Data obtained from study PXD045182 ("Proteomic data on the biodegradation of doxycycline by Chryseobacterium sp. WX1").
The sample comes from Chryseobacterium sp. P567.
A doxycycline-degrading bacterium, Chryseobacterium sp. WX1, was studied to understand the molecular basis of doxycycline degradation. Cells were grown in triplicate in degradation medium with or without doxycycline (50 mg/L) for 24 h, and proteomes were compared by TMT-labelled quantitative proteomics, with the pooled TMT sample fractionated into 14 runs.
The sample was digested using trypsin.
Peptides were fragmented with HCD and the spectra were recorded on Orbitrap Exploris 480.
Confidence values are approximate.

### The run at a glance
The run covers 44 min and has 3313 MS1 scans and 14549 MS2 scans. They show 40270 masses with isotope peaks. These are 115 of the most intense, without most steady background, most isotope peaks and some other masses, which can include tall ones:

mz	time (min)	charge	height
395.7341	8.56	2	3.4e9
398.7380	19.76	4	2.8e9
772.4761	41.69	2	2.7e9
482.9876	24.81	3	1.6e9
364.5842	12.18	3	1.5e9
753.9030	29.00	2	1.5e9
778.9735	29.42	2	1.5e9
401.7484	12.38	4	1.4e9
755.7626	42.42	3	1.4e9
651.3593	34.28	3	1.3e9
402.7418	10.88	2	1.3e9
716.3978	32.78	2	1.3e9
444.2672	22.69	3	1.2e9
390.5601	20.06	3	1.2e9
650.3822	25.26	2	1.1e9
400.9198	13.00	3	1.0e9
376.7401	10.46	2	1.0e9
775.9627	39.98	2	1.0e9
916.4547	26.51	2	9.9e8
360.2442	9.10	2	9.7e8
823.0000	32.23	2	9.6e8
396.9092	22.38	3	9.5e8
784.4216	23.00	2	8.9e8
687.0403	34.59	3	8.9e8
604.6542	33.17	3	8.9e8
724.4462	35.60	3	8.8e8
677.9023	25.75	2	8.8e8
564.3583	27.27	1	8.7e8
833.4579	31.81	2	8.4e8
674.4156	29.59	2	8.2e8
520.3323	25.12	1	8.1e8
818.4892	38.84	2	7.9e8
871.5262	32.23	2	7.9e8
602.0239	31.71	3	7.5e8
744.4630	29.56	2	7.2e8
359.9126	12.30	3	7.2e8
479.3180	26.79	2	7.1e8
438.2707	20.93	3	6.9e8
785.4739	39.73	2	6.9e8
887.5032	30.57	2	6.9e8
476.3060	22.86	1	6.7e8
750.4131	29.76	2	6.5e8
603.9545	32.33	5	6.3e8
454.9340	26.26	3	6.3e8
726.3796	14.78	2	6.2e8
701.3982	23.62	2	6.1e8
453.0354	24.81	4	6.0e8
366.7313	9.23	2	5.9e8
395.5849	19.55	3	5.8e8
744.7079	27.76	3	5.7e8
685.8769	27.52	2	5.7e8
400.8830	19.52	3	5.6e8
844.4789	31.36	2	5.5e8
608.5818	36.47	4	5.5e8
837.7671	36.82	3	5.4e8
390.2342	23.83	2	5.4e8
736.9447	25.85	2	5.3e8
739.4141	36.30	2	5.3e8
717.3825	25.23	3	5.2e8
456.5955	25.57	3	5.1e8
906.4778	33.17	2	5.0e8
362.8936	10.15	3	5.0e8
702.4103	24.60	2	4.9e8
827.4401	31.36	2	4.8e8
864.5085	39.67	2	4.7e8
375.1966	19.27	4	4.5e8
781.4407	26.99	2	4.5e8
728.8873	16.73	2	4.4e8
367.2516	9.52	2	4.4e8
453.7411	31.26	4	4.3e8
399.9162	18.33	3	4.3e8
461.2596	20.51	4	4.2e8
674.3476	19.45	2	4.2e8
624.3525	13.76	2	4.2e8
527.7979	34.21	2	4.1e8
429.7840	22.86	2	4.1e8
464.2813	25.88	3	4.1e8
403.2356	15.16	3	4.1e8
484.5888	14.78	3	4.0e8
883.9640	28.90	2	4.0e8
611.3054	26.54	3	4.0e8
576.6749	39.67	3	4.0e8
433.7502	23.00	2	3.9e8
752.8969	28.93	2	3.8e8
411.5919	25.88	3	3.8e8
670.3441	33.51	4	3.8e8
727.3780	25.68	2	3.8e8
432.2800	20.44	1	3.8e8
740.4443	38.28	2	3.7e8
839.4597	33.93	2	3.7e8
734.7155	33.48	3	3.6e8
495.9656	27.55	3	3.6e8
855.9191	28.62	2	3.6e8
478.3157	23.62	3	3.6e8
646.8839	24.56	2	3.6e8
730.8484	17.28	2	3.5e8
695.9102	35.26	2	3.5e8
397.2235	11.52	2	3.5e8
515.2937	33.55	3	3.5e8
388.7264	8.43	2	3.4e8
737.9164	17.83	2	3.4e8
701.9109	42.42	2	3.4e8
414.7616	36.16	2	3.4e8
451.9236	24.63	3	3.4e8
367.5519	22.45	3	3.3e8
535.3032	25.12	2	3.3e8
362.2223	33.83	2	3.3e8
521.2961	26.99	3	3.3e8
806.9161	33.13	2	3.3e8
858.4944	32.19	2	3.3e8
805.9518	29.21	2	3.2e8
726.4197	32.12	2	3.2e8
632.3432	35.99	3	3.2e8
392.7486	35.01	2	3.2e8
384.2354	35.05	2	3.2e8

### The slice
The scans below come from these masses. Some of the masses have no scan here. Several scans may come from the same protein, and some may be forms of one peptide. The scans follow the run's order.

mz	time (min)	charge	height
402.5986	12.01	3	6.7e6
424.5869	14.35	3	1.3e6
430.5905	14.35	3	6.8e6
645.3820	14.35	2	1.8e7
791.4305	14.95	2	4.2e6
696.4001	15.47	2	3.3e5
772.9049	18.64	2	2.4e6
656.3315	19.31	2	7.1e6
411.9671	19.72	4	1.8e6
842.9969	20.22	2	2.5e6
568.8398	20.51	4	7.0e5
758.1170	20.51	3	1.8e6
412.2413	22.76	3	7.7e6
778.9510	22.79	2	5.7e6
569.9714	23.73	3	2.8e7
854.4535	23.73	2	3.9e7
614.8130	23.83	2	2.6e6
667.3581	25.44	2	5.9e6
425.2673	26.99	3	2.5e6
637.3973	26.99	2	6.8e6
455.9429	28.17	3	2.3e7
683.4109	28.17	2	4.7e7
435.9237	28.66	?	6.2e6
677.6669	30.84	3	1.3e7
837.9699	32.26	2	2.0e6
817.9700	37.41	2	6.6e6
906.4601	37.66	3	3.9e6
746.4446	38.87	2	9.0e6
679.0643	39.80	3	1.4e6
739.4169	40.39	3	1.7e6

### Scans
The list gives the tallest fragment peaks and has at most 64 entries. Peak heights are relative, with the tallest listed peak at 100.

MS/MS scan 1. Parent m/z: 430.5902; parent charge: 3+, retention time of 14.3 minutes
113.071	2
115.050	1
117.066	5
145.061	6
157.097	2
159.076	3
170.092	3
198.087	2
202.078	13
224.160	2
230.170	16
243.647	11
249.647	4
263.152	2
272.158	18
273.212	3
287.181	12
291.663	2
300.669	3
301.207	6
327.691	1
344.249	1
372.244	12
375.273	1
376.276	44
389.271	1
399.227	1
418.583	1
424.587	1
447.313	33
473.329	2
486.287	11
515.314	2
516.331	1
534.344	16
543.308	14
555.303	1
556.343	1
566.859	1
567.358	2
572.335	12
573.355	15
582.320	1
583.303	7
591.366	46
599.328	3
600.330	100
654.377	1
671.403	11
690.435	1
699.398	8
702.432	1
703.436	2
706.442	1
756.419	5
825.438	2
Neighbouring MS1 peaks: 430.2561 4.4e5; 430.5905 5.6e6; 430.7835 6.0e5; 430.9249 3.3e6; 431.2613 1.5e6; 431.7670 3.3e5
Peak identities: [(600.330, "b5"), (591.366, "y4"), (376.276, "y1"), (447.313, "y2"), (230.170, "intact tag"), (534.344, "y3"), (573.355, "y4-H2O"), (543.308, "b4"), (572.335, "a5"), (287.181, "y4-H2O++"), (372.244, "b2"), (671.403, "a6"), (486.287, "b3"), (699.398, "b6"), (583.303, "b5-NH3"), (145.061, "internal GS"), (301.207, "b1"), (117.066, "internal GS-CO"), (756.419, "b7"), (159.076, "internal SA"), (273.212, "a1"), (224.160, "y2++"), (515.314, "a4"), (825.438, "b8-H2O"), (157.097, "internal GV"), (690.435, "y5"), (516.331, "y3-H2O"), (582.320, "b5-H2O"), (424.587, "p-H2O+++"), (115.050, "internal GG"), (344.249, "a2")]
Proposed peptides: {"[TMT6plex]-AANGGVGSAK[TMT6plex]": "99%"}
Protein: Branched-chain-amino-acid aminotransferase (EU348_21215, A0A411DT64, Chryseobacterium indologenes)

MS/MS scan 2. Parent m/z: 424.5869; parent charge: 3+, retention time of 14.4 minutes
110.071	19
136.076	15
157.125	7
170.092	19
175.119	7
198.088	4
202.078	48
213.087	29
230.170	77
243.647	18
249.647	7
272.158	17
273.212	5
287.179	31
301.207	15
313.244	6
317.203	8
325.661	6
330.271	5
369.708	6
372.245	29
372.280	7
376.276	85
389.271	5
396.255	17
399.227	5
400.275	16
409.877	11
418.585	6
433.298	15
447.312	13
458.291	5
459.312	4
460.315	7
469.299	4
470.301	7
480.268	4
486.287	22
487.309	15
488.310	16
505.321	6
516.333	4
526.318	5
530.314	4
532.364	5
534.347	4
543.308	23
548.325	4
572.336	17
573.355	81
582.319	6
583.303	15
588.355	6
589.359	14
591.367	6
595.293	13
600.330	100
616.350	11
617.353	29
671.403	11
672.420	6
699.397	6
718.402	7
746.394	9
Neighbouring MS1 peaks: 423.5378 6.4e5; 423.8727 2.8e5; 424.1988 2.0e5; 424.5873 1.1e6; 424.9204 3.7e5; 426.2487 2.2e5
Compared with scan 1, this peptide measures about 18.01 Da lighter. Shared peaks include scan 1's b1, b2, b3, b4, b5, b6, y1 and y2. Moved by the same mass: that scan's y3 to 516.333, y4 to 573.355, y5 to 672.420.
Peak identities: [(600.330, "b5"), (376.276, "y1"), (573.355, "y4"), (230.170, "intact tag"), (287.179, "y4++"), (372.245, "b2"), (543.308, "b4"), (486.287, "b3"), (572.336, "a5"), (301.207, "b1"), (583.303, "b5-NH3"), (447.312, "y2"), (671.403, "a6"), (418.585, "p-H2O+++"), (672.420, "y5"), (699.397, "b6"), (582.319, "b5-H2O"), (273.212, "a1"), (458.291, "a3"), (516.333, "y3"), (198.088, "internal GS[Dehydrated]A")]
Proposed peptides: {"[TMT6plex]-AANGGVGS[Dehydrated]AK[TMT6plex]": "85%"}
Protein: Branched-chain-amino-acid aminotransferase (EU348_21215, A0A411DT64, Chryseobacterium indologenes)

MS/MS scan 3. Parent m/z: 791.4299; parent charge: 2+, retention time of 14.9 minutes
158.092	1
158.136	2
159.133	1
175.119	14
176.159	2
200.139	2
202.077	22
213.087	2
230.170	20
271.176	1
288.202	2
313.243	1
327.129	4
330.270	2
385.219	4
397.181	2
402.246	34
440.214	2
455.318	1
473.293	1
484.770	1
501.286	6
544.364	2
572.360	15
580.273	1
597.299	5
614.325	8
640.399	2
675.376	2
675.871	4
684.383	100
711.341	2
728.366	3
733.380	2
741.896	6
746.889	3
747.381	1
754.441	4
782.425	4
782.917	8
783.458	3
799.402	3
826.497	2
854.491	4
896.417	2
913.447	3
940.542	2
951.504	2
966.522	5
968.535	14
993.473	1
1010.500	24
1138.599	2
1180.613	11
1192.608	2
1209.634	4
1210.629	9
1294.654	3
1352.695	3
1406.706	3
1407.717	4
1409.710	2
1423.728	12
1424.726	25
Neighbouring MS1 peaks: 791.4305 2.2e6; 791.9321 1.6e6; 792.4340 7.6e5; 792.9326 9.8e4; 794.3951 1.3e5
Peak identities: [(684.383, "y10++"), (402.246, "y3"), (1010.500, "y9"), (230.170, "intact tag"), (572.360, "b3"), (968.535, "b7"), (175.119, "y1"), (1180.613, "b9"), (614.325, "y5"), (782.917, "p-NH3++"), (741.896, "y11++"), (597.299, "y5-NH3"), (854.491, "b6"), (327.129, "internal NPD"), (782.425, "p-H2O++"), (675.871, "y10-NH3++"), (385.219, "y3-NH3"), (783.458, "b5"), (799.402, "y7"), (728.366, "y6"), (913.447, "y8"), (1294.654, "b10"), (711.341, "y6-NH3"), (288.202, "y2"), (826.497, "a6"), (544.364, "a3"), (397.181, "internal PNAN"), (675.376, "y10-H2O++"), (640.399, "internal K[TMT6plex]PNA"), (896.417, "y8-NH3"), (733.380, "y11-NH3++"), (940.542, "a7"), (951.504, "b7-NH3"), (440.214, "internal PDNI"), (213.087, "internal PD"), (158.092, "y1-NH3"), (271.176, "y2-NH3"), (993.473, "y9-NH3"), (455.318, "internal K[TMT6plex]P"), (484.770, "b7++"), (473.293, "internal DK[TMT6plex]")]
Proposed peptides: {"VDK[TMT6plex]PNANPDNIR": "99%"}
Protein: Translation initiation factor IF-2 (infB, A0A411DR33, Chryseobacterium indologenes)

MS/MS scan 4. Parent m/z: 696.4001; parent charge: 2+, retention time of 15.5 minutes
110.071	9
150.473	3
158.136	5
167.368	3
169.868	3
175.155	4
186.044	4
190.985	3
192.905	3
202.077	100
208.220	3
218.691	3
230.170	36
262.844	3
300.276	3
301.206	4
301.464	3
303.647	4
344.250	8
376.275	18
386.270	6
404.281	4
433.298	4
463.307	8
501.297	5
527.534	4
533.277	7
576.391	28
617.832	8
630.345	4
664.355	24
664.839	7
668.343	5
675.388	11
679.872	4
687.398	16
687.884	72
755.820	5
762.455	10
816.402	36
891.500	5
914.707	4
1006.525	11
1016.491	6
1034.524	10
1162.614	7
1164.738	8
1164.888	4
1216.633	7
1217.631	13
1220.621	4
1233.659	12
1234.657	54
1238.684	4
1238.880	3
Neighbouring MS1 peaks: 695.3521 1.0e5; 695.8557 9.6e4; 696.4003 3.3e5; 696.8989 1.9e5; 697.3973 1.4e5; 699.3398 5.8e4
Peak identities: [(687.884, "p-NH3++"), (816.402, "b5"), (230.170, "intact tag"), (576.391, "y3"), (376.275, "y1"), (687.398, "p-H2O++"), (1006.525, "y7"), (762.455, "y5"), (463.307, "y2"), (386.270, "b1"), (891.500, "y6"), (501.297, "b2"), (630.345, "b3")]
Proposed peptides: {"[TMT6plex]-RDEADLSK[TMT6plex]": "99%"}
Protein: Aldo/keto reductase (EU348_07735, A0A411DL45, Chryseobacterium indologenes)

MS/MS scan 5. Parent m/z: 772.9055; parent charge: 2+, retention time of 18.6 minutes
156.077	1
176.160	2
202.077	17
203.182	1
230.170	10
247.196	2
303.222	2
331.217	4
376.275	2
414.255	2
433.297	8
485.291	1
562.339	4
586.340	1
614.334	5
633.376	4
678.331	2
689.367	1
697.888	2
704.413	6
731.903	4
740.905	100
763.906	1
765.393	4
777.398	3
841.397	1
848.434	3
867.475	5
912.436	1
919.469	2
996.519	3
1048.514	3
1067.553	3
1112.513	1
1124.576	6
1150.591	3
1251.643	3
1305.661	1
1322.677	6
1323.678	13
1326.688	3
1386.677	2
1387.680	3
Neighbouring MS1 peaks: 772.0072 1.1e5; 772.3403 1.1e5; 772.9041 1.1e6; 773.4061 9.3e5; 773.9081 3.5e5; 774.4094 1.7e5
Peak identities: [(740.905, "p-CH4SO++"), (230.170, "intact tag"), (433.297, "y2"), (704.413, "y5"), (867.475, "y6"), (614.334, "b4-CH4SO"), (633.376, "y4"), (331.217, "b1"), (562.339, "y3"), (1150.591, "y9-CH4SO"), (777.398, "b5-CH4SO"), (848.434, "b6-CH4SO"), (996.519, "y7"), (1048.514, "b8-CH4SO"), (1067.553, "y8"), (919.469, "b7-CH4SO"), (303.222, "a1"), (678.331, "b4"), (376.275, "y1"), (414.255, "b2-CH4SO"), (485.291, "b3-CH4SO"), (763.906, "p-H2O++"), (912.436, "b6"), (841.397, "b5"), (1112.513, "b8")]
Proposed peptides: {"[TMT6plex]-TM[Oxidation]AEYAAEGK[TMT6plex]": "99%"}
Protein: (Fe-S)-binding protein (EG352_13750, A0A1Z3W5K4, Chryseobacterium indologenes)

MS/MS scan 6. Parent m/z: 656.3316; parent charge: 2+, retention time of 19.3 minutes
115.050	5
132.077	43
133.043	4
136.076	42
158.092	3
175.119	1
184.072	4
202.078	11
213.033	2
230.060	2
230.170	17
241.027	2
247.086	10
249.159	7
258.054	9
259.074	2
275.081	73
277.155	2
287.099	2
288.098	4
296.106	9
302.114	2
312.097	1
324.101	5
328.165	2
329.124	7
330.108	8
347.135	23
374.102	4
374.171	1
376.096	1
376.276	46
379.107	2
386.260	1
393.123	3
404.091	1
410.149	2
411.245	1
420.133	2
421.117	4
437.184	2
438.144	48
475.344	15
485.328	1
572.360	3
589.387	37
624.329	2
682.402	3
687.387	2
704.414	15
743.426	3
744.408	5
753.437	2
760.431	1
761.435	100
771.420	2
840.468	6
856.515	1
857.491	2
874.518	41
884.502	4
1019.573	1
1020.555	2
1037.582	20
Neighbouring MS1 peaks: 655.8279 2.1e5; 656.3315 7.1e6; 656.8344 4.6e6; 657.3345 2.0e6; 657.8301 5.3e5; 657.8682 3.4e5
Peak identities: [(761.435, "y5"), (275.081, "b2"), (438.144, "b3"), (376.276, "y1"), (136.076, "Imm-Y"), (874.518, "y6"), (589.387, "y3"), (1037.582, "y7"), (230.170, "intact tag"), (475.344, "y2"), (704.414, "y4"), (247.086, "a2"), (258.054, "b2-NH3"), (296.106, "internal C[Carbamidomethyl]Y-CO"), (249.159, "internal YI-CO"), (744.408, "y5-NH3"), (324.101, "internal C[Carbamidomethyl]Y"), (133.043, "Imm-C(cam)"), (421.117, "b3-NH3"), (743.426, "y5-H2O"), (572.360, "y3-NH3"), (857.491, "y6-NH3"), (277.155, "internal YI"), (420.133, "b3-H2O"), (1020.555, "y7-NH3"), (287.099, "internal GDN"), (410.149, "a3"), (437.184, "internal C[Carbamidomethyl]YI"), (687.387, "y4-NH3"), (856.515, "y6-H2O"), (1019.573, "y7-H2O")]
Proposed peptides: {"NC[Carbamidomethyl]YIGDNVK[TMT6plex]": "99%"}
Protein: Glucose-1-phosphate adenylyltransferase (EU348_07535, A0A411DL60, Chryseobacterium indologenes)

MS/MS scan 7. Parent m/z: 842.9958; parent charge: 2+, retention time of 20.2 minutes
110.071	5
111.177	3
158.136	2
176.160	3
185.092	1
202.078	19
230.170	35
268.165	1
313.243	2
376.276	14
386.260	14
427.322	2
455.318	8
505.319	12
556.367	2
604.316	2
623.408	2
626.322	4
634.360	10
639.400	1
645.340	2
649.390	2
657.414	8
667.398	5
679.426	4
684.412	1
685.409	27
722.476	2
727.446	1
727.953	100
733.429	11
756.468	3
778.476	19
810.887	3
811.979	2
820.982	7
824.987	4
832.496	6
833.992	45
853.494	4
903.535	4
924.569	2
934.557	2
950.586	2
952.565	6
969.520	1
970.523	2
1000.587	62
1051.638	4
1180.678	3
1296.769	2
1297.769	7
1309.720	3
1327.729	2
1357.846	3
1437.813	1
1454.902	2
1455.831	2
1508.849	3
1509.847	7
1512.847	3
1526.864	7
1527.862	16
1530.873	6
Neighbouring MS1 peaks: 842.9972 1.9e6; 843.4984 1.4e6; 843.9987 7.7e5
Peak identities: [(727.953, "y9++"), (1000.587, "y7"), (833.992, "p-H2O++"), (230.170, "intact tag"), (685.409, "b4"), (778.476, "y10++"), (376.276, "y1"), (505.319, "y2"), (733.429, "y4"), (634.360, "y3"), (657.414, "a4"), (455.318, "internal PK[TMT6plex]"), (952.565, "b7"), (667.398, "b4-H2O"), (679.426, "y8++"), (1051.638, "b8"), (903.535, "y6"), (1180.678, "b9"), (1309.720, "b10"), (1357.846, "y8"), (427.322, "internal PK[TMT6plex]-CO"), (556.367, "internal TPK[TMT6plex]"), (1454.902, "y9"), (722.476, "internal PK[TMT6plex]PVA"), (934.557, "b7-H2O"), (924.569, "a7"), (268.165, "internal PVA")]
Proposed peptides: {"ETPK[TMT6plex]PVAVEEK[TMT6plex]": "65%", "ETPK[TMT6plex]PVVAEEK[TMT6plex]": "10%"}

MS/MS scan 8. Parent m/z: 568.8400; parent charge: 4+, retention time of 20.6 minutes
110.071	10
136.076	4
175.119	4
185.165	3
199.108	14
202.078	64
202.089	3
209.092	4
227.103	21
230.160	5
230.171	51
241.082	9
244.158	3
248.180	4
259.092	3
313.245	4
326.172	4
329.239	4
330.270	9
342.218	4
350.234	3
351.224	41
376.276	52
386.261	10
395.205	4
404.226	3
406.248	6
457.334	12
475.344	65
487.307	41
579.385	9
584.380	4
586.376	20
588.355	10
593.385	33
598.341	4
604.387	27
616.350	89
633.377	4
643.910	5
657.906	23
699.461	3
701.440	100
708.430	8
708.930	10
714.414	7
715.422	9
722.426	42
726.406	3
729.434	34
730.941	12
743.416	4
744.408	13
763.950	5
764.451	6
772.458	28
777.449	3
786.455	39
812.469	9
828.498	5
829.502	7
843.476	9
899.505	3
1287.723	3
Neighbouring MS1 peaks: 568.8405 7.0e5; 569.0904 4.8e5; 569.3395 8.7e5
Peak identities: [(701.440, "y4"), (616.350, "b3"), (475.344, "y2"), (376.276, "y1"), (230.171, "intact tag"), (722.426, "b8++"), (351.224, "y4++"), (487.307, "b2"), (786.455, "b9++"), (729.434, "b4"), (593.385, "b6++"), (772.458, "y9++"), (604.387, "y3"), (657.906, "b7++"), (227.103, "internal PE"), (586.376, "y3-H2O"), (199.108, "internal PE-CO"), (744.408, "internal K[TMT6plex]EEQ"), (457.334, "y2-H2O"), (588.355, "a3"), (241.082, "internal EE-H2O"), (715.422, "internal VK[TMT6plex]EE"), (330.270, "a1"), (812.469, "y5-NH3"), (714.414, "y8-NH3++"), (829.502, "y5"), (764.451, "y9-NH3++ 13C"), (763.950, "y9-NH3++"), (828.498, "b5"), (326.172, "internal PEV"), (209.092, "internal PE-H2O"), (584.380, "b6-H2O++"), (342.218, "y4-H2O++"), (598.341, "b3-H2O"), (777.449, "b9-H2O++"), (899.505, "b11++"), (244.158, "b2++"), (699.461, "internal EIVK[TMT6plex]"), (259.092, "internal EE")]
Proposed peptides: {"K[TMT6plex]EEIVK[TMT6plex]EEQPEVK[TMT6plex]": "90%", "[TMT6plex]-KEEIVK[TMT6plex]EEQPEVK[TMT6plex]": "5%"}
Protein: Translation initiation factor IF-2 (infB, A0A411DR33, Chryseobacterium indologenes)

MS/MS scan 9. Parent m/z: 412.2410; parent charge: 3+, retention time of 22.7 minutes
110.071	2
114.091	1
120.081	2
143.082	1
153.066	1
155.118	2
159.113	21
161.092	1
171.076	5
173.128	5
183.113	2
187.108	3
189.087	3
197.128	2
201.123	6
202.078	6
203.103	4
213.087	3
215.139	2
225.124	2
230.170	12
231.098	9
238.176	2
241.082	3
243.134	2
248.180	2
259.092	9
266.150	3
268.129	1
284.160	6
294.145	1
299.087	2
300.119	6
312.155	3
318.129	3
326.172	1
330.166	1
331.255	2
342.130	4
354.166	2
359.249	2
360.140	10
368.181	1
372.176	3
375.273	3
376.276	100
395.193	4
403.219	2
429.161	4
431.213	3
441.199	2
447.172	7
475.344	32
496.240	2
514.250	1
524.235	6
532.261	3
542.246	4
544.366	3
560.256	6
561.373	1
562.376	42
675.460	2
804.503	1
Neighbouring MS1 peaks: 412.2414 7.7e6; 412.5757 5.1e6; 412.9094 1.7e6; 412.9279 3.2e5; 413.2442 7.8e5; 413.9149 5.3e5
Peak identities: [(376.276, "y1"), (562.376, "y3"), (475.344, "y2"), (159.113, "internal SV-CO"), (230.170, "intact tag"), (360.140, "internal TEE"), (231.098, "internal TE"), (259.092, "internal EE"), (447.172, "internal STEE"), (560.256, "b5"), (284.160, "b3-H2O"), (201.123, "b2"), (300.119, "internal STE-H2O"), (173.128, "a2"), (171.076, "internal ST-H2O"), (203.103, "internal TE-CO"), (542.246, "b5-H2O"), (342.130, "internal TEE-H2O"), (213.087, "internal TE-H2O"), (312.155, "internal EIS-H2O"), (431.213, "b4"), (544.366, "y3-H2O"), (241.082, "internal EE-H2O"), (318.129, "internal STE"), (189.087, "internal ST"), (187.108, "internal SV"), (532.261, "a5"), (372.176, "internal EEI"), (675.460, "y4"), (215.139, "internal EI-CO"), (183.113, "b2-H2O"), (238.176, "y2++"), (354.166, "internal EEI-H2O"), (243.134, "internal EI"), (359.249, "y1-NH3"), (225.124, "internal EI-H2O"), (403.219, "a4"), (161.092, "internal ST-CO"), (804.503, "y5"), (330.166, "internal EIS")]
Proposed peptides: {"LSTEEISVK[TMT6plex]": "99%"}
Protein: Translation initiation factor IF-2 (infB, A0A411DR33, Chryseobacterium indologenes)

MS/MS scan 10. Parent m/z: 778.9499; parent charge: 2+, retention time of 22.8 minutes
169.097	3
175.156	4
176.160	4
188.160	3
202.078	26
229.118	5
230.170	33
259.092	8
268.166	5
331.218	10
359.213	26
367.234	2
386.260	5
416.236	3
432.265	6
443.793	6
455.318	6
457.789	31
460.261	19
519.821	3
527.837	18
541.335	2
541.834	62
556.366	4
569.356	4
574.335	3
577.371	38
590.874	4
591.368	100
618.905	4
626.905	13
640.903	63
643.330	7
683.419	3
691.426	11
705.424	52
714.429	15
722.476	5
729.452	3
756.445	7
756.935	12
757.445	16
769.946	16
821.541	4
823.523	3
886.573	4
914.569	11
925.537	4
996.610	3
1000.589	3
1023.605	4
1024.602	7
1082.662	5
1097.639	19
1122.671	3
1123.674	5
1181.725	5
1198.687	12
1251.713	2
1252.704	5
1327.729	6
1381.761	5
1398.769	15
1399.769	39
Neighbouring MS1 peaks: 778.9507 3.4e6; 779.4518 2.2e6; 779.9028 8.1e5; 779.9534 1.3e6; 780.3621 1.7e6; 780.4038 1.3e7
Peak identities: [(640.903, "b8++"), (705.424, "b9++"), (230.170, "intact tag"), (359.213, "b1"), (1097.639, "y8"), (460.261, "b2"), (769.946, "p-H2O++"), (1198.687, "y9"), (914.569, "b4"), (331.218, "a1"), (259.092, "y2-H2O"), (643.330, "y6"), (432.265, "a2"), (886.573, "a4"), (556.366, "internal TPK[TMT6plex]"), (821.541, "internal PK[TMT6plex]PVVA"), (1000.589, "y7"), (367.234, "internal PVVA")]
Proposed peptides: {"[TMT6plex]-ETPK[TMT6plex]PVVAEE": "75%", "[TMT6plex]-ETPK[TMT6plex]PVAVEE": "20%"}
Protein: Translation initiation factor IF-2 (infB, A0A411DR33, Chryseobacterium indologenes), if the peptide is right

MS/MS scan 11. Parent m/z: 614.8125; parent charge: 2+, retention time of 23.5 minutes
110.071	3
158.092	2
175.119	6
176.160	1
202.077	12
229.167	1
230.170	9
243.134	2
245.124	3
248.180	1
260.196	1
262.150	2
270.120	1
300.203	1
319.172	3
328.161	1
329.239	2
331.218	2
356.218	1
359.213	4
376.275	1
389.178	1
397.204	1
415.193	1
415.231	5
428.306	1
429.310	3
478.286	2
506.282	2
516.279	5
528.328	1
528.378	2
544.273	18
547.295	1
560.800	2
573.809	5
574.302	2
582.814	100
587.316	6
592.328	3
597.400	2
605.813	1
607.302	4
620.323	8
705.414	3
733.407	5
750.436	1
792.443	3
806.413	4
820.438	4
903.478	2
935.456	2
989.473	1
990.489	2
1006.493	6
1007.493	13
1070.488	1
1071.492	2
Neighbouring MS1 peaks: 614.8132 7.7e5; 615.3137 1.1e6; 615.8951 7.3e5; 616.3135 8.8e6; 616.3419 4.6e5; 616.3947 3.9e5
Peak identities: [(582.814, "p-CH4SO++"), (230.170, "intact tag"), (620.323, "b3"), (175.119, "y1"), (733.407, "b4"), (806.413, "y7-CH4SO"), (359.213, "b1"), (820.438, "b5"), (705.414, "a4"), (592.328, "a3"), (792.443, "a5"), (245.124, "y2-NH3"), (478.286, "a2"), (158.092, "y1-NH3"), (506.282, "b2"), (262.150, "y2"), (903.478, "b6-CH4SO"), (331.218, "a1"), (605.813, "p-H2O++")]
Proposed peptides: {"[TMT6plex]-EFNISM[Oxidation]SR": "95%"}
Protein: Translation initiation factor IF-2 (infB, A0A411DR33, Chryseobacterium indologenes)

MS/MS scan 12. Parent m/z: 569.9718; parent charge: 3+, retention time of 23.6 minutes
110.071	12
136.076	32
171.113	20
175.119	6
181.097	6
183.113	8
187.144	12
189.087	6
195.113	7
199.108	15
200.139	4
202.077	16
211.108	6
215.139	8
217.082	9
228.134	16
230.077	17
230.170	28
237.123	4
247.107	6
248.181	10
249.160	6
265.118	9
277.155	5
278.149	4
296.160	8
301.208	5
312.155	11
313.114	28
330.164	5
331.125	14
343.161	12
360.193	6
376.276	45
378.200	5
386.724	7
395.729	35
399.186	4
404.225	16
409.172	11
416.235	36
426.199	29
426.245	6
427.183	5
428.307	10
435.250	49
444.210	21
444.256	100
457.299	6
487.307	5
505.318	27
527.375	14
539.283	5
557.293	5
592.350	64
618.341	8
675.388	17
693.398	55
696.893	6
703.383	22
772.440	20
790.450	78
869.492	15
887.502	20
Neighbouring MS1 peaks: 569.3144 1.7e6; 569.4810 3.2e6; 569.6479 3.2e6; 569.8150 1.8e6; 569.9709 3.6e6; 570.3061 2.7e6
Peak identities: [(444.256, "y6++"), (790.450, "y5"), (592.350, "y3"), (693.398, "y4"), (435.250, "y6-H2O++"), (376.276, "y1"), (395.729, "y5++"), (136.076, "Imm-Y"), (426.199, "b4-H2O"), (313.114, "internal NDT-H2O"), (230.170, "intact tag"), (505.318, "y2"), (444.210, "b4"), (171.113, "internal TP-CO"), (887.502, "y6"), (772.440, "y5-H2O"), (230.077, "internal ND"), (675.388, "y4-H2O"), (228.134, "b2"), (869.492, "y6-H2O"), (199.108, "internal TP"), (331.125, "internal NDT"), (343.161, "b3"), (187.144, "internal TI-CO"), (312.155, "internal DTI-H2O"), (217.082, "internal DT"), (265.118, "internal YT"), (296.160, "internal TPP"), (215.139, "internal TI"), (195.113, "internal PP"), (386.724, "y5-H2O++"), (211.108, "b2-NH3"), (249.160, "internal IY-CO"), (189.087, "internal TS"), (247.107, "internal YT-H2O"), (181.097, "internal TP-H2O"), (360.193, "internal TIY-H2O"), (378.200, "internal TIY"), (427.183, "b4-NH3"), (557.293, "b5"), (277.155, "internal IY"), (539.283, "b5-H2O"), (487.307, "y2-H2O"), (330.164, "internal DTI"), (200.139, "a2"), (237.123, "internal YT-CO"), (278.149, "internal TPP-H2O")]
Proposed peptides: {"INDTIYTPPTSEK[TMT6plex]": "99%"}
Protein: Branched-chain-amino-acid aminotransferase (EU348_21215, A0A411DT64, Chryseobacterium indologenes)

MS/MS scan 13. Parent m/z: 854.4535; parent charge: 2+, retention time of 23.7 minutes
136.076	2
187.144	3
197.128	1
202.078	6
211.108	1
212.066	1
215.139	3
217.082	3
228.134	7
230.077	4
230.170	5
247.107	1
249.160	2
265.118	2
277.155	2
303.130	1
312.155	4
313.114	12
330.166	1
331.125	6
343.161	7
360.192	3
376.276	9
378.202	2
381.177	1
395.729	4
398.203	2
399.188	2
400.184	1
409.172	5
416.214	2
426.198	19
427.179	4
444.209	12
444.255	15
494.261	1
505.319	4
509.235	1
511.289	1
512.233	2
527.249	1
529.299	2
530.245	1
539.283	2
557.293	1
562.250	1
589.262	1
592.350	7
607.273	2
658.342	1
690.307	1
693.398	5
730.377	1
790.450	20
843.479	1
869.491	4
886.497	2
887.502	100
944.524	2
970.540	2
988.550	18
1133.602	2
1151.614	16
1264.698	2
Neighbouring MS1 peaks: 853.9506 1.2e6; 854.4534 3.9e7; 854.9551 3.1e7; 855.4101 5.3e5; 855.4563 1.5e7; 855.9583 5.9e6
Same neutral mass as scan 12, in a different charge state and at about the same time. Recurring here: scan 12's b5, y1, y2, y3, y4, y5, y6 and y6++.
Peak identities: [(887.502, "y6"), (790.450, "y5"), (426.198, "b4-H2O"), (988.550, "y7"), (1151.614, "y8"), (444.255, "y6++"), (313.114, "internal NDT-H2O"), (444.209, "b4"), (376.276, "y1"), (343.161, "b3"), (592.350, "y3"), (228.134, "b2"), (331.125, "internal NDT"), (693.398, "y4"), (230.170, "intact tag"), (230.077, "internal ND"), (869.491, "y6-H2O"), (312.155, "internal DTI-H2O"), (505.319, "y2"), (427.179, "b4-NH3"), (217.082, "internal DT"), (360.192, "internal TIY-H2O"), (215.139, "internal TI"), (187.144, "internal TI-CO"), (378.202, "internal TIY"), (1133.602, "y8-H2O"), (136.076, "Imm-Y"), (1264.698, "y9"), (265.118, "internal YT"), (539.283, "b5-H2O"), (277.155, "internal IY"), (249.160, "internal IY-CO"), (970.540, "y7-H2O"), (512.233, "internal PPTSE"), (529.299, "a5"), (416.214, "a4"), (211.108, "b2-NH3"), (557.293, "b5"), (330.166, "internal DTI"), (197.128, "internal TI-H2O"), (247.107, "internal YT-H2O")]
Proposed peptides: {"INDTIYTPPTSEK[TMT6plex]": "99%"}
Protein: Branched-chain-amino-acid aminotransferase (EU348_21215, A0A411DT64, Chryseobacterium indologenes)

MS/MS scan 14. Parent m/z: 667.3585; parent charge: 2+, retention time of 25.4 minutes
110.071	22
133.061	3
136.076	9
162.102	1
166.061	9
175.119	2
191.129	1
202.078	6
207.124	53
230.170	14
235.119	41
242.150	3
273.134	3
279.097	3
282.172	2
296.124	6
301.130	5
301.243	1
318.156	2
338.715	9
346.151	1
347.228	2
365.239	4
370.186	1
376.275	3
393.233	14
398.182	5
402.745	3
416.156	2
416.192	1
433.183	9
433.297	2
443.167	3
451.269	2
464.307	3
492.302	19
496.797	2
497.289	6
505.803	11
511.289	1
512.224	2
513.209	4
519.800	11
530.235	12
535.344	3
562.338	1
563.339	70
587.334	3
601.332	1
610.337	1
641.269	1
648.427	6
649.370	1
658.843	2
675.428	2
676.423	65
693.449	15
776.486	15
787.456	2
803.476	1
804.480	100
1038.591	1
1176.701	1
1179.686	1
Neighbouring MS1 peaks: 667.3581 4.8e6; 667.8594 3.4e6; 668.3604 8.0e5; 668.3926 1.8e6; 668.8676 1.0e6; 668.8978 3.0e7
Peak identities: [(804.480, "b5"), (563.339, "b3"), (676.423, "b4"), (207.124, "internal PH-CO"), (235.119, "internal PH"), (110.071, "Imm-H"), (492.302, "b2"), (776.486, "a5"), (393.233, "b1"), (230.170, "intact tag"), (530.235, "y4"), (519.800, "b7++"), (136.076, "Imm-Y"), (433.183, "y3"), (296.124, "y2"), (648.427, "a4"), (301.130, "internal HY"), (398.182, "internal PHY"), (365.239, "a1"), (513.209, "y4-NH3"), (464.307, "a2"), (242.150, "internal LQ"), (133.061, "y1"), (273.134, "internal HY-CO"), (279.097, "y2-NH3"), (535.344, "a3"), (658.843, "p-NH3++"), (416.156, "y3-NH3"), (512.224, "y4-H2O"), (787.456, "b5-NH3"), (641.269, "y5-NH3"), (511.289, "b7-NH3++"), (601.332, "b8++"), (1038.591, "b7")]
Proposed peptides: {"[TMT6plex]-YVALQPHYN": "99%"}
Protein: Aldo/keto reductase (EU348_07735, A0A411DL45, Chryseobacterium indologenes)

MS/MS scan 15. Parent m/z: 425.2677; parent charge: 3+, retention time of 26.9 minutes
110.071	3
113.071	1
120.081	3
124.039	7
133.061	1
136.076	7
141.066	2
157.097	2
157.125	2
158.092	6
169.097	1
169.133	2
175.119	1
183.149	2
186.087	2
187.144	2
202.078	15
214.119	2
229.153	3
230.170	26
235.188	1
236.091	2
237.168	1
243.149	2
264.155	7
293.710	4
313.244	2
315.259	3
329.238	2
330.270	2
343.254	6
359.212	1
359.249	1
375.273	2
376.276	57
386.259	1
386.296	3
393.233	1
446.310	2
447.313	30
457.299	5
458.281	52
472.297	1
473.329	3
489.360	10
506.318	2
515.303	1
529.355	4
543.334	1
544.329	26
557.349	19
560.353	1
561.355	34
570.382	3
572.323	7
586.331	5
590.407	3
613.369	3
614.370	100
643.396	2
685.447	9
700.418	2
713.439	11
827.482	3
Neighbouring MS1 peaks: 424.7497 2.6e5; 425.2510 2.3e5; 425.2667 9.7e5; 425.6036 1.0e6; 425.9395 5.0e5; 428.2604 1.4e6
Peak identities: [(614.370, "b4"), (376.276, "y1"), (458.281, "b2"), (561.355, "y3"), (447.313, "y2"), (544.329, "y3-NH3"), (230.170, "intact tag"), (557.349, "b3"), (713.439, "b5"), (685.447, "a5"), (343.254, "b1"), (158.092, "internal NA-CO"), (529.355, "a3"), (315.259, "a1"), (827.482, "b6"), (643.396, "y4-NH3"), (214.119, "internal VN"), (186.087, "internal NA"), (157.097, "internal VG"), (700.418, "y5-NH3"), (359.249, "y1-NH3")]
Proposed peptides: {"[TMT6plex]-LDVGVNAK[TMT6plex]": "98%"}
Protein: a variant or close relative of PorV/PorQ family protein (EU348_13860, A0A411DPD2, Chryseobacterium indologenes)

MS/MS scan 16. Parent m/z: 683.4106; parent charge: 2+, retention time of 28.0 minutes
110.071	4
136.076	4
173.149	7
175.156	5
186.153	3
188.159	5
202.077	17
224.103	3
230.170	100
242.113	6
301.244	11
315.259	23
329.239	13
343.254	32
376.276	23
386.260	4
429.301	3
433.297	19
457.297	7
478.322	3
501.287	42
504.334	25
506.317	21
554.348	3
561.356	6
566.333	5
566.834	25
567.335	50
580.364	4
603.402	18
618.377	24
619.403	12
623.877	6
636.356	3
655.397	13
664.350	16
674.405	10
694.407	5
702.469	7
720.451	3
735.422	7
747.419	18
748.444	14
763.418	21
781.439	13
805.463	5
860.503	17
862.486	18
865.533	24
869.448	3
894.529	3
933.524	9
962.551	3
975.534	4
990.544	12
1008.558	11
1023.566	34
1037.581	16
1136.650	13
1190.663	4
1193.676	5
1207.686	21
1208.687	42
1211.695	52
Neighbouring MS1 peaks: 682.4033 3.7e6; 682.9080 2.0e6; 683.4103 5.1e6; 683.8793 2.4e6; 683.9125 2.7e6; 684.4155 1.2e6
Peak identities: [(230.170, "intact tag"), (501.287, "b3"), (504.334, "y3"), (865.533, "y6"), (376.276, "y1"), (763.418, "b5"), (433.297, "y2"), (603.402, "y4"), (862.486, "b6"), (664.350, "b4"), (1037.581, "y8"), (329.239, "b1"), (990.544, "b8"), (301.244, "a1"), (674.405, "p-H2O++"), (933.524, "b7"), (702.469, "y5"), (735.422, "a5"), (136.076, "Imm-Y"), (386.260, "b2"), (962.551, "y7-H2O"), (636.356, "a4")]
Proposed peptides: {"[TMT6plex]-VGDYVVAGK[TMT6plex]": "99%"}
Protein: Translation initiation factor IF-2 (infB, A0A411DR33, Chryseobacterium indologenes)

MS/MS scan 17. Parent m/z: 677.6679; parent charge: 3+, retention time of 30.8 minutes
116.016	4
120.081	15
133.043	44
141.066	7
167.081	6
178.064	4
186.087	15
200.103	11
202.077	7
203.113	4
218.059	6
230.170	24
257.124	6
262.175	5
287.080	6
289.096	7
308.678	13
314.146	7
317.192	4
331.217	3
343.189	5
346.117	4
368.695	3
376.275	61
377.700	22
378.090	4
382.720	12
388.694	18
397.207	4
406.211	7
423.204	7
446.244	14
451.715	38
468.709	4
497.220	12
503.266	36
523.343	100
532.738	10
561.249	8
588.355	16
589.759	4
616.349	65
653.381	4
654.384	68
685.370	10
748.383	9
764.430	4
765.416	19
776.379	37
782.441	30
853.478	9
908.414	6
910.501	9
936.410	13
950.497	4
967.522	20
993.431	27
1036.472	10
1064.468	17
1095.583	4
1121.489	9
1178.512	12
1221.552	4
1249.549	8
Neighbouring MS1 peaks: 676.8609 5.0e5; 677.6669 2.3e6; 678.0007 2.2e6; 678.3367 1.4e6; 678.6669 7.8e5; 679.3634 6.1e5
Peak identities: [(523.343, "y2"), (654.384, "y3"), (616.349, "b4"), (376.275, "y1"), (133.043, "Imm-C(cam)"), (776.379, "b5"), (503.266, "b3"), (782.441, "y4"), (993.431, "b7"), (230.170, "intact tag"), (967.522, "y7"), (765.416, "y4-NH3"), (1064.468, "b8"), (588.355, "a4"), (186.087, "internal GAG"), (120.081, "Imm-F"), (446.244, "b2"), (936.410, "b6"), (1178.512, "b10"), (200.103, "internal AQ"), (1036.472, "a8"), (910.501, "y6"), (1121.489, "b9"), (748.383, "a5"), (853.478, "y5"), (1249.549, "b11"), (289.096, "internal C[Carbamidomethyl]GA"), (314.146, "internal GGAQ"), (218.059, "internal C[Carbamidomethyl]G"), (257.124, "internal GAQ"), (908.414, "a6"), (262.175, "y2++"), (1221.552, "a11"), (1095.583, "y9"), (764.430, "y4-H2O"), (950.497, "y7-NH3"), (346.117, "internal C[Carbamidomethyl]GAG"), (378.090, "internal C[Carbamidomethyl]C[Carbamidomethyl]G"), (331.217, "b1")]
Proposed peptides: {"[TMT6plex]-TN[Deamidated]GLC[Carbamidomethyl]C[Carbamidomethyl]GAGGAQMFK[TMT6plex]": "99%"}
Protein: (Fe-S)-binding protein (EG352_13750, A0A1Z3W5K4, Chryseobacterium indologenes)

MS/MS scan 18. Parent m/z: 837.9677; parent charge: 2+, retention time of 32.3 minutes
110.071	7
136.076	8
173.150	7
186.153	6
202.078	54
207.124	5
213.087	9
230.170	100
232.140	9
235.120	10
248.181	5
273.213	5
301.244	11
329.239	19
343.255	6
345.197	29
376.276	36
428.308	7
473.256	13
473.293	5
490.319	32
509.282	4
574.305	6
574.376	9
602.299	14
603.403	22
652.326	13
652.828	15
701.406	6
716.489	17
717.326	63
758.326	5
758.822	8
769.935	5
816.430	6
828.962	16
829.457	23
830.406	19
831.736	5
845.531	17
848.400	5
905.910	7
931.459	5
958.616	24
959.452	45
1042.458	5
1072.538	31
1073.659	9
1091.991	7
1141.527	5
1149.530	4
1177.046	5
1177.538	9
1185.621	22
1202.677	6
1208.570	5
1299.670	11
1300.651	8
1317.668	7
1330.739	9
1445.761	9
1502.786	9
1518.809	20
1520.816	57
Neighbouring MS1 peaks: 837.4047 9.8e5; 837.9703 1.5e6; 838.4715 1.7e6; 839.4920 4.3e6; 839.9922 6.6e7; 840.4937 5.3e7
Peak identities: [(230.170, "intact tag"), (717.326, "b4"), (959.452, "b6"), (376.276, "y1"), (490.319, "y2"), (1072.538, "b7"), (345.197, "b1"), (958.616, "y6"), (829.457, "p-NH3++"), (603.403, "y3"), (1185.621, "b8"), (830.406, "b5"), (716.489, "y4"), (845.531, "y5"), (828.962, "p-H2O++"), (602.299, "b3"), (473.256, "b2"), (1299.670, "b9"), (1330.739, "y9"), (1202.677, "y8"), (574.305, "a3"), (473.293, "y2-NH3"), (931.459, "a6")]
Proposed peptides: {"[TMT6plex]-DQEDIELLNK[TMT6plex]": "99%"}
Protein: Aldo/keto reductase (EU348_07735, A0A411DL45, Chryseobacterium indologenes)

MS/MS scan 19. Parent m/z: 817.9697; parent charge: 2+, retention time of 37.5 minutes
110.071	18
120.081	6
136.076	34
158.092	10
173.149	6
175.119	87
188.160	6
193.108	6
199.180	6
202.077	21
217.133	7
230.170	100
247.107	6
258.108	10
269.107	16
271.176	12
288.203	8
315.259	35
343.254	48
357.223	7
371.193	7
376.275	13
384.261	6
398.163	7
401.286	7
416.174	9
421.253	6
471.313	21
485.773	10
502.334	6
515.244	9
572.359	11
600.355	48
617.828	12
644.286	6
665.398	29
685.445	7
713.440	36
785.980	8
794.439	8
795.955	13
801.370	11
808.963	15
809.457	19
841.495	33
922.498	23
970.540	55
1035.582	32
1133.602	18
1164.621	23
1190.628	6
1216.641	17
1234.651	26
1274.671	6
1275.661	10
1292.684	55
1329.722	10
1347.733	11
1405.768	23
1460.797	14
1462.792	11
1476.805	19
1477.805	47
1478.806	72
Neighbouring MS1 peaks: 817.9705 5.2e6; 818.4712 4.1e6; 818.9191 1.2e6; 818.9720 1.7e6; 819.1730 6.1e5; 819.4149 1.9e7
Peak identities: no ion series assigned
Proposed peptides: no confident match

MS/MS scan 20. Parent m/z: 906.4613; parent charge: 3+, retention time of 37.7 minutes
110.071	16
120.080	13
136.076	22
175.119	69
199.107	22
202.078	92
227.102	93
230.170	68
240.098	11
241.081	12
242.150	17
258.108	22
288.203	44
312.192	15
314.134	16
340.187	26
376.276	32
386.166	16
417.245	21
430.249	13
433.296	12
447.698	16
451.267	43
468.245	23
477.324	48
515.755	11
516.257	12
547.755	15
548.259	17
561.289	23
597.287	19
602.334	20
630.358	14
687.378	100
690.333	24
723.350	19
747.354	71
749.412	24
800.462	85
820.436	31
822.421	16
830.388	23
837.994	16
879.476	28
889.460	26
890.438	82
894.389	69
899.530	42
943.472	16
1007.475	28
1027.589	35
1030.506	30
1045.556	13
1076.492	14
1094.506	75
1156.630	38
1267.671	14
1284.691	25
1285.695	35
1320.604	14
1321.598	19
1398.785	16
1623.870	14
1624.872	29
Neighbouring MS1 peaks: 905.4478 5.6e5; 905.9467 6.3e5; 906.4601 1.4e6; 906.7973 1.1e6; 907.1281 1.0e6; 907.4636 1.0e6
Peak identities: [(687.378, "y6"), (227.102, "internal PE"), (800.462, "y7"), (1094.506, "b8"), (747.354, "b5"), (175.119, "y1"), (894.389, "b6"), (230.170, "intact tag"), (288.203, "y2"), (899.530, "y8"), (1156.630, "y10"), (1285.695, "y11 13C"), (1027.589, "y9"), (1030.506, "b8-CH4SO"), (1007.475, "b7"), (340.187, "internal PEI"), (1284.691, "y11"), (690.333, "b4"), (830.388, "b6-CH4SO"), (561.289, "b3"), (468.245, "internal PEIQ"), (258.108, "internal QE"), (199.107, "internal PE-CO"), (417.245, "y3"), (597.287, "internal PEIQE"), (1321.598, "b10 13C"), (242.150, "internal IQ"), (314.134, "internal SPE"), (386.166, "internal QEQ"), (943.472, "b7-CH4SO"), (1267.671, "y11-NH3"), (1320.604, "b10"), (1623.870, "y14"), (1076.492, "b8-H2O"), (630.358, "y5"), (430.249, "b2"), (240.098, "internal QE-H2O")]
Proposed peptides: {"[TMT6plex]-EAMEGM[Oxidation]LSPEIQEQVIGNVEIR": "99%"}
Protein: Translation initiation factor IF-2 (infB, A0A411DR33, Chryseobacterium indologenes)

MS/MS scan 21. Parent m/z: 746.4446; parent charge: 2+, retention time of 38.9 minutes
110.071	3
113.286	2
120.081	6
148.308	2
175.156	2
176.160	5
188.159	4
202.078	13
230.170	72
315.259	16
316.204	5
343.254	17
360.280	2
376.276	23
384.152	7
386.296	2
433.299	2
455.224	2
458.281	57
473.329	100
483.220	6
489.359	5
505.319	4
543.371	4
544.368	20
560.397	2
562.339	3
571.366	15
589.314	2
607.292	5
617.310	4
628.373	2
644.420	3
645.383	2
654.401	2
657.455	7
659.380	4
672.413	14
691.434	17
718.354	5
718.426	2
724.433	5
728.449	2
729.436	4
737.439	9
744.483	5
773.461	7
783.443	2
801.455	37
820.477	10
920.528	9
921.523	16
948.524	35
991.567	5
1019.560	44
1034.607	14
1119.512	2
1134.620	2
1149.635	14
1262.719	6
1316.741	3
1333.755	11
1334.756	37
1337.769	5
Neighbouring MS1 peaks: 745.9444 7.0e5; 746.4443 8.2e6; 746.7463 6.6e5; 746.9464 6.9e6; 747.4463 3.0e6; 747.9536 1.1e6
Peak identities: [(473.329, "y2"), (230.170, "intact tag"), (458.281, "b2"), (1019.560, "b7"), (801.455, "b5"), (948.524, "b6"), (376.276, "y1"), (544.368, "y3"), (343.254, "b1"), (691.434, "y4"), (315.259, "a1"), (921.523, "y6"), (571.366, "b3"), (1149.635, "y8"), (672.413, "b4"), (1034.607, "y7"), (820.477, "y5"), (920.528, "a6"), (737.439, "p-H2O++"), (773.461, "a5"), (120.081, "Imm-F"), (991.567, "a7"), (543.371, "a3"), (644.420, "a4"), (654.401, "b4-H2O"), (783.443, "b5-H2O")]
Proposed peptides: {"[TMT6plex]-IDLTQ[Deamidated]FAPK[TMT6plex]": "99%"}
Protein: Translation initiation factor IF-2 (infB, A0A411DR33, Chryseobacterium indologenes)

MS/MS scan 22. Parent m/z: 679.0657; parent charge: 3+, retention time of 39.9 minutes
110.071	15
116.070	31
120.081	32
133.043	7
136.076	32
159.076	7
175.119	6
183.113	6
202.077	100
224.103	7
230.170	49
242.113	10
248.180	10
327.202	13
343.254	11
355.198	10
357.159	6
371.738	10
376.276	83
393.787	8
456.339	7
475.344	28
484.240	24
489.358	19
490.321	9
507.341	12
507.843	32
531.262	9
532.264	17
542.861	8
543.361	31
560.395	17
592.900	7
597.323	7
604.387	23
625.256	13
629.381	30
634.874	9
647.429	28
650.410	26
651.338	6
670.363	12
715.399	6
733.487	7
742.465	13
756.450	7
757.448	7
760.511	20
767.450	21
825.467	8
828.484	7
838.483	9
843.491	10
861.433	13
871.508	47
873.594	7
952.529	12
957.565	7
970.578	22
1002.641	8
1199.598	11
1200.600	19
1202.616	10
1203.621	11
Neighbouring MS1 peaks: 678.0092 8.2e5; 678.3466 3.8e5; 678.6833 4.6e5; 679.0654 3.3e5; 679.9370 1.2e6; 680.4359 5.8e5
Peak identities: [(376.276, "y1"), (230.170, "intact tag"), (871.508, "b6"), (136.076, "Imm-Y"), (629.381, "b4"), (475.344, "y2"), (604.387, "y3"), (970.578, "b7"), (767.450, "y4"), (327.202, "internal VLN"), (742.465, "b5"), (952.529, "y6"), (838.483, "y5")]
Proposed peptides: {"[TMT6plex]-ALTNIEVLNAYEVK[TMT6plex]": "98%"}
Protein: (Fe-S)-binding protein (EG352_13750, A0A1Z3W5K4, Chryseobacterium indologenes)

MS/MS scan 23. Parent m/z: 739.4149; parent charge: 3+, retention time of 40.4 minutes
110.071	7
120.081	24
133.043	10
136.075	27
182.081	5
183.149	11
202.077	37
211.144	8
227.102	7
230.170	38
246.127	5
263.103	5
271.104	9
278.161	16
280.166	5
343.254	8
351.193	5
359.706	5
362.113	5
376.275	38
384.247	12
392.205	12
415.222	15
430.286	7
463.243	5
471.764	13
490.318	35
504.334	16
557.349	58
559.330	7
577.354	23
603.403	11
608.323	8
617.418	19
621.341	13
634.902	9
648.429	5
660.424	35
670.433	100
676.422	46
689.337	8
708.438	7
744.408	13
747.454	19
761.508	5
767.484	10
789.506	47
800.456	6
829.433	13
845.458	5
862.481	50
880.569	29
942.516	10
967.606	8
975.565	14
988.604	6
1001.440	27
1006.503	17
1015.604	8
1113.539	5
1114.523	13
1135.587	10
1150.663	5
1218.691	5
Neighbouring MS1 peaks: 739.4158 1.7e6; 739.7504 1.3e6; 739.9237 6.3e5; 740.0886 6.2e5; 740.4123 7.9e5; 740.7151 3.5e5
Peak identities: [(670.433, "b4"), (557.349, "b3"), (862.481, "y6"), (230.170, "intact tag"), (376.275, "y1"), (490.318, "y2"), (660.424, "y4"), (880.569, "b6"), (747.454, "y5"), (975.565, "y7"), (603.403, "y3"), (183.149, "internal IP-CO"), (1135.587, "y8"), (133.043, "Imm-C(cam)"), (767.484, "b5"), (211.144, "internal IP"), (967.606, "b7"), (343.254, "b1"), (845.458, "y6-NH3"), (362.113, "internal SNC[Carbamidomethyl]")]
Proposed peptides: {"[TMT6plex]-LVDIPISNC[Carbamidomethyl]LN[Deamidated]SGLNK[TMT6plex]": "99%"}
Protein: Glucose-1-phosphate adenylyltransferase (EU348_07535, A0A411DL60, Chryseobacterium indologenes)

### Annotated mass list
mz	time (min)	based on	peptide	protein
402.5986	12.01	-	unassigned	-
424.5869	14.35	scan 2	[TMT6plex]-AANGGVGS[Dehydrated]AK[TMT6plex]	Branched-chain-amino-acid aminotransferase (A0A411DT64)
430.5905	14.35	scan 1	[TMT6plex]-AANGGVGSAK[TMT6plex]	Branched-chain-amino-acid aminotransferase (A0A411DT64)
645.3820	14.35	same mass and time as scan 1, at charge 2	[TMT6plex]-AANGGVGSAK[TMT6plex]	Branched-chain-amino-acid aminotransferase (A0A411DT64)
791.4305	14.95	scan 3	VDK[TMT6plex]PNANPDNIR	infB
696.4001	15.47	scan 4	[TMT6plex]-RDEADLSK[TMT6plex]	Aldo/keto reductase (A0A411DL45)
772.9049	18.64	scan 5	[TMT6plex]-TM[Oxidation]AEYAAEGK[TMT6plex]	(Fe-S)-binding protein (A0A1Z3W5K4)
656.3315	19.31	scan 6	NC[Carbamidomethyl]YIGDNVK[TMT6plex]	Glucose-1-phosphate adenylyltransferase (A0A411DL60)
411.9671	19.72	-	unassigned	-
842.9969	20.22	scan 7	ETPK[TMT6plex]PVAVEEK[TMT6plex] (uncertain)	-
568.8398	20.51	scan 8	K[TMT6plex]EEIVK[TMT6plex]EEQPEVK[TMT6plex] (site uncertain)	infB
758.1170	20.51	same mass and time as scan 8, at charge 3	K[TMT6plex]EEIVK[TMT6plex]EEQPEVK[TMT6plex] (site uncertain)	infB
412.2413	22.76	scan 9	LSTEEISVK[TMT6plex]	infB
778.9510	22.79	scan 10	[TMT6plex]-ETPK[TMT6plex]PVVAEE (uncertain)	infB, if the peptide is right
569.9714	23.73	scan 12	INDTIYTPPTSEK[TMT6plex]	Branched-chain-amino-acid aminotransferase (A0A411DT64)
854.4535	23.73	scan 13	INDTIYTPPTSEK[TMT6plex]	Branched-chain-amino-acid aminotransferase (A0A411DT64)
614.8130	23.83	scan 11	[TMT6plex]-EFNISM[Oxidation]SR	infB
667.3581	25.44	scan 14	[TMT6plex]-YVALQPHYN	Aldo/keto reductase (A0A411DL45)
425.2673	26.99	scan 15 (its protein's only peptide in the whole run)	[TMT6plex]-LDVGVNAK[TMT6plex]	a variant or close relative of PorV/PorQ family protein (A0A411DPD2) (rests on one peptide)
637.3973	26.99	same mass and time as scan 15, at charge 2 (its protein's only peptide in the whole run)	[TMT6plex]-LDVGVNAK[TMT6plex]	a variant or close relative of PorV/PorQ family protein (A0A411DPD2) (rests on one peptide)
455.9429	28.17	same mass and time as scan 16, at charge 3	[TMT6plex]-VGDYVVAGK[TMT6plex]	infB
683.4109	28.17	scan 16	[TMT6plex]-VGDYVVAGK[TMT6plex]	infB
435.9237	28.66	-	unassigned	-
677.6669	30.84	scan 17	[TMT6plex]-TN[Deamidated]GLC[Carbamidomethyl]C[Carbamidomethyl]GAGGAQMFK[TMT6plex]	(Fe-S)-binding protein (A0A1Z3W5K4)
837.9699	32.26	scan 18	[TMT6plex]-DQEDIELLNK[TMT6plex]	Aldo/keto reductase (A0A411DL45)
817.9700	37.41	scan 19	unassigned	-
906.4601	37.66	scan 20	[TMT6plex]-EAMEGM[Oxidation]LSPEIQEQVIGNVEIR	infB
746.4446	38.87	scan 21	[TMT6plex]-IDLTQ[Deamidated]FAPK[TMT6plex]	infB
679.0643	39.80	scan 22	[TMT6plex]-ALTNIEVLNAYEVK[TMT6plex]	(Fe-S)-binding protein (A0A1Z3W5K4)
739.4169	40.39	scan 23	[TMT6plex]-LVDIPISNC[Carbamidomethyl]LN[Deamidated]SGLNK[TMT6plex]	Glucose-1-phosphate adenylyltransferase (A0A411DL60)

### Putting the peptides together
- Scans 1, 2, 12 and 13: 2 peptides of Branched-chain-amino-acid aminotransferase (EU348_21215, A0A411DT64, Chryseobacterium indologenes). These scans cover residues 180-189 and 235-247 of its 356 residues.
- Scans 3, 8, 9, 11, 16, 20 and 21: 7 peptides of Translation initiation factor IF-2 (infB, A0A411DR33, Chryseobacterium indologenes). These scans cover residues 12-19, 131-143, 237-245, 597-608, 692-700, 810-818 and 879-900 of its 989 residues. Scan 10 may belong here too.
- Scans 4, 14 and 18: 3 peptides of Aldo/keto reductase (EU348_07735, A0A411DL45, Chryseobacterium indologenes). These scans cover residues 177-185, 223-230 and 302-311 of its 314 residues.
- Scans 5, 17 and 22: 3 peptides of (Fe-S)-binding protein (EG352_13750, A0A1Z3W5K4, Chryseobacterium indologenes). These scans cover residues 7-16, 79-92 and 183-197 of its 261 residues.
- Scans 6 and 23: 2 peptides of Glucose-1-phosphate adenylyltransferase (EU348_07535, A0A411DL60, Chryseobacterium indologenes). These scans cover residues 38-53 and 377-385 of its 422 residues.